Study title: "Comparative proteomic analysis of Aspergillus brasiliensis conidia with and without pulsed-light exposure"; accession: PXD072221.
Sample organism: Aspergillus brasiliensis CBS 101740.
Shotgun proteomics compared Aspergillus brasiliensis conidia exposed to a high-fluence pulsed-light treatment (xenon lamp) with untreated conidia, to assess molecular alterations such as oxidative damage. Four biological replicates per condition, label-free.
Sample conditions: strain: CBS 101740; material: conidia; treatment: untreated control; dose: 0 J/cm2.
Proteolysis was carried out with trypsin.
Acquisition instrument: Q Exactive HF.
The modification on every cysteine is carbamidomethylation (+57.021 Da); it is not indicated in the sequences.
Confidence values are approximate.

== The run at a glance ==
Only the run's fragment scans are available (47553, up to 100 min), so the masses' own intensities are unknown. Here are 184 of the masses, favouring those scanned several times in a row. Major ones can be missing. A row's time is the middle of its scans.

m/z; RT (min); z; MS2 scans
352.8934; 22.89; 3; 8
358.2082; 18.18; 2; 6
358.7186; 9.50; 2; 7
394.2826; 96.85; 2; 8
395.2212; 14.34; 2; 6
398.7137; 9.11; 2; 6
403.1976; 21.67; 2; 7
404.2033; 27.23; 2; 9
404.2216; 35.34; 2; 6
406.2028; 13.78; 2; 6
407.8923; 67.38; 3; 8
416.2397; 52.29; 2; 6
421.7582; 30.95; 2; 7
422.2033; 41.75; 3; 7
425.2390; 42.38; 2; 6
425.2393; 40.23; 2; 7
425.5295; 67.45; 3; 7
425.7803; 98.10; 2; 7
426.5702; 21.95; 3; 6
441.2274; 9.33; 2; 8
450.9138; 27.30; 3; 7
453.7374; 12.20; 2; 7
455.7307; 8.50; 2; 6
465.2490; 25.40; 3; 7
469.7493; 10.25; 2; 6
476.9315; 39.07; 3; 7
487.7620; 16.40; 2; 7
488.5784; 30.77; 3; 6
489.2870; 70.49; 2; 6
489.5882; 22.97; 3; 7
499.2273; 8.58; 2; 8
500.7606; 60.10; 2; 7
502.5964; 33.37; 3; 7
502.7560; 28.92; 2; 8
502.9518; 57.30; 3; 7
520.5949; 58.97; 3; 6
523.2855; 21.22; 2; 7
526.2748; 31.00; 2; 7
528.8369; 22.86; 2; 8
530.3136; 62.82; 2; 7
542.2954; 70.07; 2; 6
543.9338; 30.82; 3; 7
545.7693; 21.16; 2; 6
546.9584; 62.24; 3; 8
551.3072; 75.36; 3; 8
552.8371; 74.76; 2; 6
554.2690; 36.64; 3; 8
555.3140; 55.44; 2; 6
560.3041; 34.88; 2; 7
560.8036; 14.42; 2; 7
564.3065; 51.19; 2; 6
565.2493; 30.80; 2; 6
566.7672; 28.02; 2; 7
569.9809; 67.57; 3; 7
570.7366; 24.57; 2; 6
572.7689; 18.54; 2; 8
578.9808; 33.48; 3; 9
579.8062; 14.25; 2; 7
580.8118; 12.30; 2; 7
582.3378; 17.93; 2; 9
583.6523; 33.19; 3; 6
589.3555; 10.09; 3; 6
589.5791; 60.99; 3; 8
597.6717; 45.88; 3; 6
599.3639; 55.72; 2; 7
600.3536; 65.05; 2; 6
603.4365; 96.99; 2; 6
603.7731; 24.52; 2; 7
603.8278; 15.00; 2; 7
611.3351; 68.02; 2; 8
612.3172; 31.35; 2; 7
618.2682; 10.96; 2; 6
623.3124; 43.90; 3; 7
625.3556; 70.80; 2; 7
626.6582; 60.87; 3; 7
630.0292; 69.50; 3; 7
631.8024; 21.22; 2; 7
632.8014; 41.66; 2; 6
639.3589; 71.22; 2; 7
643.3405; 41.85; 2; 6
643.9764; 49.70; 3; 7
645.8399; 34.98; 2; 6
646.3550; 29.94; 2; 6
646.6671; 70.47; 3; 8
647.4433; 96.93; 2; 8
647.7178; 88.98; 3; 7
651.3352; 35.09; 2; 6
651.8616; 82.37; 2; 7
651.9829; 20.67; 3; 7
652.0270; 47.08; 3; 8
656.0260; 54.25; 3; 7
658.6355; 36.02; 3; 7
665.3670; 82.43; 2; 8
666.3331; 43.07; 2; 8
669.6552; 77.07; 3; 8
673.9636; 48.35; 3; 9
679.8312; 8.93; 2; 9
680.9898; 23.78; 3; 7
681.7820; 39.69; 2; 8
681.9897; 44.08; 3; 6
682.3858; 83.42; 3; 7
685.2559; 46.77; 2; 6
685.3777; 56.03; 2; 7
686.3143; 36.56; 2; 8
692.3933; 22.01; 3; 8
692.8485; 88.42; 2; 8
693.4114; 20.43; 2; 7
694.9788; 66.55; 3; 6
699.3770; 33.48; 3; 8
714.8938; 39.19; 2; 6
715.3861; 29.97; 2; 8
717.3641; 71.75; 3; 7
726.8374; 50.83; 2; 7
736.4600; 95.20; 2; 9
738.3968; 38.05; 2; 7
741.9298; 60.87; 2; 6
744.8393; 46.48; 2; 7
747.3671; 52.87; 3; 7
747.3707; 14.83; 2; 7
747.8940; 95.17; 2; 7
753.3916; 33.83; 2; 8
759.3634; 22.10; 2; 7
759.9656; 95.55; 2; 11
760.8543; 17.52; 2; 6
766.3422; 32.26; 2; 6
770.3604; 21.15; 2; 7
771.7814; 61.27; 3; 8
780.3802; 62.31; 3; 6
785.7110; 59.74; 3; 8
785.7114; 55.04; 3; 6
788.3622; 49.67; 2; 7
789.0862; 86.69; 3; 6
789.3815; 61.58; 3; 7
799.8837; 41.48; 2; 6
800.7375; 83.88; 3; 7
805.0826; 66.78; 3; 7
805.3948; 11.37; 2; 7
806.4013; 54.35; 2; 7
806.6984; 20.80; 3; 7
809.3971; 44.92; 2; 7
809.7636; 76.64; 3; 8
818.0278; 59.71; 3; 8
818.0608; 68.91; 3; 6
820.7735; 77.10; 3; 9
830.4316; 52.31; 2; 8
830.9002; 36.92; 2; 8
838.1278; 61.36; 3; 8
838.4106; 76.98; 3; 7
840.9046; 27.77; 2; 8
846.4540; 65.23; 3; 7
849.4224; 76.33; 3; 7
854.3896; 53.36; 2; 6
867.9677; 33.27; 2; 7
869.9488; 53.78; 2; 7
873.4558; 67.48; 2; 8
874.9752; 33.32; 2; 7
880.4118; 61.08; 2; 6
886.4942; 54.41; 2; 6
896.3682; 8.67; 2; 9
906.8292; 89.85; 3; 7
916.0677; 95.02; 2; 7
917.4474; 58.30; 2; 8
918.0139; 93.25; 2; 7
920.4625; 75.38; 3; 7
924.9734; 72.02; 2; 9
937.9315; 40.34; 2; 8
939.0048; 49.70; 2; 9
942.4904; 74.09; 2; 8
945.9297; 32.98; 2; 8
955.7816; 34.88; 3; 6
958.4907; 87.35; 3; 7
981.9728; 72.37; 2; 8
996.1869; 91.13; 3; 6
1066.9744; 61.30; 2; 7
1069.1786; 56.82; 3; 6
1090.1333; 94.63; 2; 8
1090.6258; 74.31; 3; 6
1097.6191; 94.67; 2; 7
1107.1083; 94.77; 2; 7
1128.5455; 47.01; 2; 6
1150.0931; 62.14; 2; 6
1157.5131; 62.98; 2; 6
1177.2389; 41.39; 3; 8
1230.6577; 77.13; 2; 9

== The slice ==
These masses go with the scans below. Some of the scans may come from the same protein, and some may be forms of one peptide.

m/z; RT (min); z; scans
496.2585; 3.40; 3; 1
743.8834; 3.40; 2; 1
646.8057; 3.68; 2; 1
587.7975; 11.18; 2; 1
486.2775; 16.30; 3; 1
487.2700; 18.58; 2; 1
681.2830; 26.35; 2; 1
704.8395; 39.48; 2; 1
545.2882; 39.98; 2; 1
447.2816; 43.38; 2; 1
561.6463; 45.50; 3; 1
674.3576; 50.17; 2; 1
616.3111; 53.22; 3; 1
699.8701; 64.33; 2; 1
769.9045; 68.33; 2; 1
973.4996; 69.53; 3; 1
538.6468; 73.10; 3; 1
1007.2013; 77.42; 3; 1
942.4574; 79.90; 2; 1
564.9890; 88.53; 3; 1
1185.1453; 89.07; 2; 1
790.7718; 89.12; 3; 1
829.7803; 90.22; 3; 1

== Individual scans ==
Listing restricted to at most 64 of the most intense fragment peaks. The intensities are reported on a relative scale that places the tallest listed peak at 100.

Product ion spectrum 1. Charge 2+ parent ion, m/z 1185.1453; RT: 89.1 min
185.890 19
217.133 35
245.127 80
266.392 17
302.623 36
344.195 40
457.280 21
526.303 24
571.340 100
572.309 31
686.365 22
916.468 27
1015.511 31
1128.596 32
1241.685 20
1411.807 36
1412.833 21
First choice: SIPFVLDADGLLLVTEDPDLVK (very likely)
Protein: ATP-dependent (S)-NAD(P)H-hydrate dehydratase (ASPBRDRAFT_43228, A0A1L9UJJ7)
Ions assigned: y5 = 571.340, y6 = 686.365, y8 = 916.468, y13 = 1411.807, b10 = 1015.511, b11 = 1128.596, b12 = 1241.685, b5-H2O = 526.303, int PF-CO = 217.133, int PF = 245.127, int PFV = 344.195, int IPFV = 457.280, int PFVLD = 572.309

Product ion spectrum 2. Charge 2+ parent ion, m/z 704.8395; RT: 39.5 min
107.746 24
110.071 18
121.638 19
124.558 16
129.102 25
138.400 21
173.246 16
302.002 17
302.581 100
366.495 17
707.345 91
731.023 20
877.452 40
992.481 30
First choice: SSLEDGLPQSGYR (very likely)
Protein: Nuclear pore complex protein Nup85 (ASPBRDRAFT_137580, A0A1L9U4G9)
Ions assigned: y6 = 707.345, y8 = 877.452, y9 = 992.481

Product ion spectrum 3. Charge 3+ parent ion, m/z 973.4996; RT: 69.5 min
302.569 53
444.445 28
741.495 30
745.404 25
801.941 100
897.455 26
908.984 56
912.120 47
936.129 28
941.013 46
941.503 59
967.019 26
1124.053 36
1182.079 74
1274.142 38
First choice: IADAGKDESVDVDIPFREIGFTGVPNR via the M+1 peak (toss-up)
Protein: FACT complex subunit (ASPBRDRAFT_195684, A0A1L9UN96), if the peptide is right
Ions assigned: y13(2+) = 745.404, y14(2+) = 801.941, y16(2+) = 908.984, y20(2+) = 1124.053, y23(2+) = 1274.142

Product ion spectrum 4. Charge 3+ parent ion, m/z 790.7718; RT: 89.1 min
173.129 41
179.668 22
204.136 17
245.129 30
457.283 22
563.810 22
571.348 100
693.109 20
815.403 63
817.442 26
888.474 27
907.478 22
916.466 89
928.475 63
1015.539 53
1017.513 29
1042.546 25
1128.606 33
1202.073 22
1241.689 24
First choice: SIPFVLDADGLLLVTEDPDLVK via the M+1 peak (very likely)
Protein: ATP-dependent (S)-NAD(P)H-hydrate dehydratase (ASPBRDRAFT_43228, A0A1L9UJJ7)
Ions assigned: y5 = 571.348, y8 = 916.466, y9 = 1015.539, b11 = 1128.606, b12 = 1241.689, a2 = 173.129, int PF = 245.129, int IPFV = 457.283

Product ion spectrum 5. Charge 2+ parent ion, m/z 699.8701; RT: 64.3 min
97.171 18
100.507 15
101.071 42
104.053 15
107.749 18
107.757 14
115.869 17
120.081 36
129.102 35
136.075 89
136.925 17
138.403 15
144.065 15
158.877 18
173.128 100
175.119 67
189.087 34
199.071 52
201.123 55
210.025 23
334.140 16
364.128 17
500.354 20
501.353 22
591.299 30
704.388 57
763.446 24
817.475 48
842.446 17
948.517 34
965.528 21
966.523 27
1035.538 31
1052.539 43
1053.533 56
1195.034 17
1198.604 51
First choice: TVYSMIITDTVR (near certain)
Protein: FACT complex subunit (ASPBRDRAFT_195684, A0A1L9UN96)
Ions assigned: y1 = 175.119, y5 = 591.299, y6 = 704.388, y7 = 817.475, y8 = 948.517, y9 = 1035.538, y10 = 1198.604, b2 = 201.123, a2 = 173.128, immonium M = 104.053, immonium Y = 136.075

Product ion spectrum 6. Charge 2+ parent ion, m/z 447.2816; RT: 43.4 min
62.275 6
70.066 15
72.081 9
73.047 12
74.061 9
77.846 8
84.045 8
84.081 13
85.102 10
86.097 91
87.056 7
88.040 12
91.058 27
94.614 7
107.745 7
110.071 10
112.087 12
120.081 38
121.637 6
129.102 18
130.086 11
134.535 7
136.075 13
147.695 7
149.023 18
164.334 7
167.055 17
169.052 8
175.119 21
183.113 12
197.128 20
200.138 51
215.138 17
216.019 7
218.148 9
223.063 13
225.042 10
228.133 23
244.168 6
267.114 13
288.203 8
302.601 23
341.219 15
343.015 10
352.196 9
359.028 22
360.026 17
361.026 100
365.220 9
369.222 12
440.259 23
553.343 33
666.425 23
First choice: NLLLAPPR (near certain)
Protein: Nuclear pore complex protein Nup85 (ASPBRDRAFT_137580, A0A1L9U4G9)
Ions assigned: y1 = 175.119, y3 = 369.222, y4 = 440.259, y5 = 553.343, y6 = 666.425, b2 = 228.133, b3 = 341.219, y3-NH3 = 352.196, a1 = 87.056, a2 = 200.138, immonium P = 70.066, immonium L/I = 86.097, immonium R-NH3 = 112.087

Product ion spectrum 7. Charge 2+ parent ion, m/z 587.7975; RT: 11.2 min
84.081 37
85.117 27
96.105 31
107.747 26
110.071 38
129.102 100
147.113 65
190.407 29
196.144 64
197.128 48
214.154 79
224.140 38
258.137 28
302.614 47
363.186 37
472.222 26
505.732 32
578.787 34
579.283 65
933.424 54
First choice: no peptide assigned

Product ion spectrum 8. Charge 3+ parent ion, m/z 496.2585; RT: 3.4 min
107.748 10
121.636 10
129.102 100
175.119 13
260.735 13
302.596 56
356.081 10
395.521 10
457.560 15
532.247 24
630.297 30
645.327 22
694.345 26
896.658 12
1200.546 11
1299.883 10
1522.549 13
First choice: VKDNQEKIENNR (very likely)
Protein: 26S proteasome regulatory subunit 6A (ASPBRDRAFT_44893, A0A1L9UG72)
Ions assigned: y1 = 175.119, y4 = 532.247, y5 = 645.327, y10(2+) = 630.297, y11(2+) = 694.345

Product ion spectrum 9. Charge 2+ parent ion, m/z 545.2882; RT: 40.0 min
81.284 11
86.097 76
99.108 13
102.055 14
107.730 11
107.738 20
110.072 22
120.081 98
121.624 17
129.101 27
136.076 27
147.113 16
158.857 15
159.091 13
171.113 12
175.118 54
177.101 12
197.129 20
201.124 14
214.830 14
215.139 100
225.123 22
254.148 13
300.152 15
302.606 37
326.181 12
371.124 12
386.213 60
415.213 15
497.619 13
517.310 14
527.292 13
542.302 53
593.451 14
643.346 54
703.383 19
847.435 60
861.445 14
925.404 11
First choice: EIGFTGVPNR (near certain)
Protein: FACT complex subunit (ASPBRDRAFT_195684, A0A1L9UN96)
Ions assigned: y1 = 175.118, y3 = 386.213, y5 = 542.302, y6 = 643.346, y8 = 847.435, b3 = 300.152, y8-H2O(2+) = 415.213, b2-H2O = 225.123, a1 = 102.055, a2 = 215.139, int IG = 171.113, int VP = 197.129, int GVP = 254.148, immonium L/I = 86.097, immonium F = 120.081

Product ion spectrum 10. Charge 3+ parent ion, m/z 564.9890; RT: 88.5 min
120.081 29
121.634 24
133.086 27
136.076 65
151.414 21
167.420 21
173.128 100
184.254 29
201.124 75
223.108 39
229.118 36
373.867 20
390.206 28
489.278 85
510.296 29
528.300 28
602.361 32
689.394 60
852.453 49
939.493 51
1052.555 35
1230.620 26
First choice: SIVDLLISYSLVQSR (near certain)
Protein: Nuclear pore complex protein Nup85 (ASPBRDRAFT_137580, A0A1L9U4G9)
Ions assigned: y3 = 390.206, y4 = 489.278, y5 = 602.361, y6 = 689.394, y7 = 852.453, y8 = 939.493, y9 = 1052.555, b2 = 201.124, b5 = 528.300, b5-H2O = 510.296, a2 = 173.128, int DL = 229.118, immonium Y = 136.076

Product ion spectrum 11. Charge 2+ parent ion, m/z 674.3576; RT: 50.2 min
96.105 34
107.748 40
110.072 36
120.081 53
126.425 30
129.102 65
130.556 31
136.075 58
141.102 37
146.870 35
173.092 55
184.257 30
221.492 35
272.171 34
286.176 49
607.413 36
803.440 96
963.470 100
First choice: TALVCPPTIYGR (very likely)
Protein: NAD(P)-binding domain-containing protein (ASPBRDRAFT_57427, A0A1L9UB68)
Ions assigned: y7 = 803.440, y8 = 963.470, b2 = 173.092, b3 = 286.176, immonium Y = 136.075

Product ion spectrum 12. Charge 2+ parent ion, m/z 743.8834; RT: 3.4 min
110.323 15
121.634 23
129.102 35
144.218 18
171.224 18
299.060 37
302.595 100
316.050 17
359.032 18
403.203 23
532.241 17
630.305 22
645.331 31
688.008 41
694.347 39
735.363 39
Same neutral mass as scan 8, at another charge and at about the same time. Recurring here: that scan's y4, y5, y10(2+) and y11(2+).
First choice: VKDNQEKIENNR (very likely)
Protein: 26S proteasome regulatory subunit 6A (ASPBRDRAFT_44893, A0A1L9UG72)
Ions assigned: y3 = 403.203, y4 = 532.241, y5 = 645.331, y10(2+) = 630.305, y11(2+) = 694.347, p-NH3(2+) = 735.363

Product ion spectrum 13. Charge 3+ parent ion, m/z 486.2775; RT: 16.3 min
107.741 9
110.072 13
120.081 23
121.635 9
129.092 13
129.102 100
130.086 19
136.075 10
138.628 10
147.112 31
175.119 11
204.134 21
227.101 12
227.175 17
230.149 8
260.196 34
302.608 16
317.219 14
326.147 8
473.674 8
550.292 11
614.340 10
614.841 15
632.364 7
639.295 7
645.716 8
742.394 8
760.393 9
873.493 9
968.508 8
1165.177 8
First choice: TKKPELESHFLK (near certain)
Protein: FACT complex subunit (ASPBRDRAFT_195684, A0A1L9UN96)
Ions assigned: y1 = 147.112, y2 = 260.196, y3(2+) = 204.134, y6 = 760.393, y9(2+) = 550.292, y10(2+) = 614.340, b2 = 230.149, y1-H2O = 129.102, y1-NH3 = 130.086, y6-H2O = 742.394, int PE = 227.101, immonium H = 110.072, immonium F = 120.081

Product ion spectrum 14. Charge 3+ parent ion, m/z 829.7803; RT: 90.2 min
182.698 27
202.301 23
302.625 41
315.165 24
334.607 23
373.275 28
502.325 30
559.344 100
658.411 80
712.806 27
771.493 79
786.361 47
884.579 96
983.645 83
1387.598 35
First choice: AATAQDDITGDGTTSVVLLVGELLK (very likely)
Protein: T-complex protein 1 subunit zeta (ASPBRDRAFT_177973, A0A1L9UK54)
Ions assigned: y3 = 373.275, y4 = 502.325, y5 = 559.344, y6 = 658.411, y7 = 771.493, y8 = 884.579, y9 = 983.645, b4 = 315.165, b8 = 786.361, b15-H2O = 1387.598

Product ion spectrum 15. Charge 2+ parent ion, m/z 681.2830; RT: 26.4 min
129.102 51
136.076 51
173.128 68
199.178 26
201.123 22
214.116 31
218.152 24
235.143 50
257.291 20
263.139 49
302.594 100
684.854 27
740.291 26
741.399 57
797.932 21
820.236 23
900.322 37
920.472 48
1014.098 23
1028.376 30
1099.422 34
First choice: VYAQCEECFR (very likely)
Protein: Nuclear pore complex protein Nup85 (ASPBRDRAFT_137580, A0A1L9U4G9)
Ions assigned: y5 = 740.291, y6 = 900.322, y7 = 1028.376, y8 = 1099.422, b2 = 263.139, a2 = 235.143, immonium Y = 136.076

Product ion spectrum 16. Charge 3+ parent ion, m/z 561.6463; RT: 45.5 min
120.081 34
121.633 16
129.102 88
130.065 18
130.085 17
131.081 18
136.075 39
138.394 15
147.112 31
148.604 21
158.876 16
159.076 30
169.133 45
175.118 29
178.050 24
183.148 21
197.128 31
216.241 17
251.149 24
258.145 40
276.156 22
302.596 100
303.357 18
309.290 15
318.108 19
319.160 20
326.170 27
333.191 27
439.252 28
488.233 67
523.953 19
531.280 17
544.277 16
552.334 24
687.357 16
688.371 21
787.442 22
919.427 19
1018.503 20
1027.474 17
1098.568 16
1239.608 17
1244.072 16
First choice: IPVEILVTSKDPDEK (near certain)
Protein: FACT complex subunit (ASPBRDRAFT_195684, A0A1L9UN96)
Ions assigned: y1 = 147.112, y2 = 276.156, y4 = 488.233, y8 = 919.427, y9 = 1018.503, y12(2+) = 687.357, b4 = 439.252, b5 = 552.334, y1-H2O = 129.102, y1-NH3 = 130.085, y2-H2O = 258.145, y2-NH3(2+) = 130.065, a2 = 183.148, int PVE = 326.170

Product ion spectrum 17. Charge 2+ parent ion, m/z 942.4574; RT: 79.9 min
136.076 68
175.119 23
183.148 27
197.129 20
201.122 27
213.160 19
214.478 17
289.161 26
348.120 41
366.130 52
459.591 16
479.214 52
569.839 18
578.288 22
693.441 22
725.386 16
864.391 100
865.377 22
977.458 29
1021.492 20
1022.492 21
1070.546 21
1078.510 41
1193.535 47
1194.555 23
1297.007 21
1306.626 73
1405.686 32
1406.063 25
First choice: DSYLVLDTLPAEYDNR (near certain)
Protein: 26S proteasome regulatory subunit 6A (ASPBRDRAFT_44893, A0A1L9UG72)
Ions assigned: y1 = 175.119, y2 = 289.161, y7 = 864.391, y8 = 977.458, y9 = 1078.510, y10 = 1193.535, y11 = 1306.626, y12 = 1405.686, b3 = 366.130, b4 = 479.214, b5 = 578.288, b3-H2O = 348.120, int LV = 213.160, immonium Y = 136.076

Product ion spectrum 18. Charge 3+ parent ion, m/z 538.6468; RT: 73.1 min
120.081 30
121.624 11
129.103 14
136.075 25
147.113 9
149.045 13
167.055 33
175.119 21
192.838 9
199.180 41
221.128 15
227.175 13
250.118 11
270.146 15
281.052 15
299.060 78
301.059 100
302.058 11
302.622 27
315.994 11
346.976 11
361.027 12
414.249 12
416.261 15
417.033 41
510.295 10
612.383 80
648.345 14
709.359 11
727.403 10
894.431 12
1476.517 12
First choice: LLTSVILM(+15.99)DPVIQR (very likely)
Protein: AB hydrolase-1 domain-containing protein (ASPBRDRAFT_49388, A0A1L9U2L4)
Ions assigned: y1 = 175.119, y3 = 416.261, y5 = 612.383, y6 = 727.403, b2 = 227.175, a2 = 199.180

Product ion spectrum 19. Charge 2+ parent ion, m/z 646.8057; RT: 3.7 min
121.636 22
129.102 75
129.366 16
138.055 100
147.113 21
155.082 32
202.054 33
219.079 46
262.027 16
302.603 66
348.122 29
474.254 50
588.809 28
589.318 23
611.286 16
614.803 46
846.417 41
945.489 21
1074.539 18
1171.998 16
First choice: AM(+15.99)EVDEKPTEK (near certain)
Protein: 26S proteasome regulatory subunit 6A (ASPBRDRAFT_44893, A0A1L9UG72)
Ions assigned: y1 = 147.113, y4 = 474.254, y7 = 846.417, y8 = 945.489, y9 = 1074.539, y10(2+) = 611.286, b2 = 219.079, b3 = 348.122, y1-H2O = 129.102, b2-CH4SO = 155.082, p-CH4SO(2+) = 614.803

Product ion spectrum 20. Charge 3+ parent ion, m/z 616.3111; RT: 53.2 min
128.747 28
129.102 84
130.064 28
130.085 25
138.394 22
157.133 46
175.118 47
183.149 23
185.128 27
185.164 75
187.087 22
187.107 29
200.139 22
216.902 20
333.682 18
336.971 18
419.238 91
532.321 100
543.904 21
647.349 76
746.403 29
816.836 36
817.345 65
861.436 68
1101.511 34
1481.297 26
First choice: IADAGKDESVDVDIPFR (very likely)
Protein: FACT complex subunit (ASPBRDRAFT_195684, A0A1L9UN96)
Ions assigned: y1 = 175.118, y3 = 419.238, y4 = 532.321, y5 = 647.349, y7 = 861.436, b2 = 185.128, b11 = 1101.511, a2 = 157.133, int SV = 187.107

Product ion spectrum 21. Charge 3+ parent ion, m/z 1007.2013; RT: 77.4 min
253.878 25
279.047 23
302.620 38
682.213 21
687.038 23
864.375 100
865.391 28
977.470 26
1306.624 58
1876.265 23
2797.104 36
First choice: LKPGDLIGVNKDSYLVLDTLPAEYDNR via the M+1 peak (toss-up)
Protein: 26S proteasome regulatory subunit 6A (ASPBRDRAFT_44893, A0A1L9UG72), if the peptide is right
Ions assigned: y7 = 864.375, y8 = 977.470, y11 = 1306.624

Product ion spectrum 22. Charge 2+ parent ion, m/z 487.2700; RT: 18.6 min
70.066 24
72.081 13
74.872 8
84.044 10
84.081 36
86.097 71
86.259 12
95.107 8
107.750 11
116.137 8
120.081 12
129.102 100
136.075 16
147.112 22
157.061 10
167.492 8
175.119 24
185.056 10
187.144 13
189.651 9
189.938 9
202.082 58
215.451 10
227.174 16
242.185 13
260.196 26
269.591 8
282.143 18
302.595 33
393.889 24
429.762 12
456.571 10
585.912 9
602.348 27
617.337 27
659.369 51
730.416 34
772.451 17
First choice: SNLGPSGTLK (near certain)
Protein: T-complex protein 1 subunit zeta (ASPBRDRAFT_177973, A0A1L9UK54)
Ions assigned: y1 = 147.112, y2 = 260.196, y6 = 602.348, y7 = 659.369, y8 = 772.451, b2 = 202.082, y1-H2O = 129.102, y2-H2O = 242.185, b2-NH3 = 185.056, immonium P = 70.066, immonium K-NH3 = 84.081, immonium L/I = 86.097

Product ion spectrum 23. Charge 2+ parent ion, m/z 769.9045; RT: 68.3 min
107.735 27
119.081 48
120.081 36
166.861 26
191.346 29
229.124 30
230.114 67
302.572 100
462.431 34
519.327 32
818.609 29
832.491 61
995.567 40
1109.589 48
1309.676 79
First choice: TQEANYAFLLNVR (very likely)
Protein: FACT complex subunit (ASPBRDRAFT_195684, A0A1L9UN96)
Ions assigned: y7 = 832.491, y8 = 995.567, y9 = 1109.589, y11 = 1309.676, b2 = 230.114, immonium F = 120.081

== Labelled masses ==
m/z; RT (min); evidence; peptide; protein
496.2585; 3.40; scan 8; VKDNQEKIENNR; 26S proteasome regulatory subunit 6A (A0A1L9UG72)
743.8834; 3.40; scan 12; VKDNQEKIENNR; 26S proteasome regulatory subunit 6A (A0A1L9UG72)
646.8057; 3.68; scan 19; AM(+15.99)EVDEKPTEK; 26S proteasome regulatory subunit 6A (A0A1L9UG72)
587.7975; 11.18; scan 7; not assigned; -
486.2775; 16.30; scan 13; TKKPELESHFLK; FACT complex subunit (A0A1L9UN96)
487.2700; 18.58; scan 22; SNLGPSGTLK; T-complex protein 1 subunit zeta (A0A1L9UK54)
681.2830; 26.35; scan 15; VYAQCEECFR; Nuclear pore complex protein Nup85 (A0A1L9U4G9)
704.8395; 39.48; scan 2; SSLEDGLPQSGYR; Nuclear pore complex protein Nup85 (A0A1L9U4G9)
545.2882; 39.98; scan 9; EIGFTGVPNR; FACT complex subunit (A0A1L9UN96)
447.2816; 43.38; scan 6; NLLLAPPR; Nuclear pore complex protein Nup85 (A0A1L9U4G9)
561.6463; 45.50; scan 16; IPVEILVTSKDPDEK; FACT complex subunit (A0A1L9UN96)
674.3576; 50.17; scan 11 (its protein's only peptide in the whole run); TALVCPPTIYGR; NAD(P)-binding domain-containing protein (A0A1L9UB68) (rests on one peptide)
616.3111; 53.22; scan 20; IADAGKDESVDVDIPFR; FACT complex subunit (A0A1L9UN96)
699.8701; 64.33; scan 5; TVYSMIITDTVR; FACT complex subunit (A0A1L9UN96)
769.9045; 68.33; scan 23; TQEANYAFLLNVR; FACT complex subunit (A0A1L9UN96)
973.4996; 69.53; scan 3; IADAGKDESVDVDIPFREIGFTGVPNR via the M+1 peak (uncertain); FACT complex subunit (A0A1L9UN96), if the peptide is right
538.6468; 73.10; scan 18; LLTSVILM(+15.99)DPVIQR; AB hydrolase-1 domain-containing protein (A0A1L9U2L4)
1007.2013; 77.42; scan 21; LKPGDLIGVNKDSYLVLDTLPAEYDNR via the M+1 peak (uncertain); 26S proteasome regulatory subunit 6A (A0A1L9UG72), if the peptide is right
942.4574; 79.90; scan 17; DSYLVLDTLPAEYDNR; 26S proteasome regulatory subunit 6A (A0A1L9UG72)
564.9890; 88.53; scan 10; SIVDLLISYSLVQSR; Nuclear pore complex protein Nup85 (A0A1L9U4G9)
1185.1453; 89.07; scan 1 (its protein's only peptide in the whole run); SIPFVLDADGLLLVTEDPDLVK; ATP-dependent (S)-NAD(P)H-hydrate dehydratase (A0A1L9UJJ7) (rests on one peptide)
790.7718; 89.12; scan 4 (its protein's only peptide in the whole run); SIPFVLDADGLLLVTEDPDLVK via the M+1 peak; ATP-dependent (S)-NAD(P)H-hydrate dehydratase (A0A1L9UJJ7) (rests on one peptide)
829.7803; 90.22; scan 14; AATAQDDITGDGTTSVVLLVGELLK; T-complex protein 1 subunit zeta (A0A1L9UK54)

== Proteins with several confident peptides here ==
- Scans 2, 6, 10 and 15: 4 peptides of Nuclear pore complex protein Nup85 (ASPBRDRAFT_137580, A0A1L9U4G9). These scans cover residues 355-362, 434-446, 835-849 and 999-1008 of its 1127 residues.
- Scans 5, 9, 13, 16, 20 and 23: 6 peptides of FACT complex subunit (ASPBRDRAFT_195684, A0A1L9UN96). These scans cover residues 100-114, 304-316, 342-353, 404-415 and 794-820 of its 1020 residues. Scan 3 may belong here too.
- Scans 8, 12, 17 and 19: 3 peptides of 26S proteasome regulatory subunit 6A (ASPBRDRAFT_44893, A0A1L9UG72). These scans cover residues 96-107, 180-195 and 198-208 of its 464 residues. Scan 21 may belong here too.
- Scans 14 and 22: 2 peptides of T-complex protein 1 subunit zeta (ASPBRDRAFT_177973, A0A1L9UK54). These scans cover residues 36-45 and 80-104 of its 540 residues.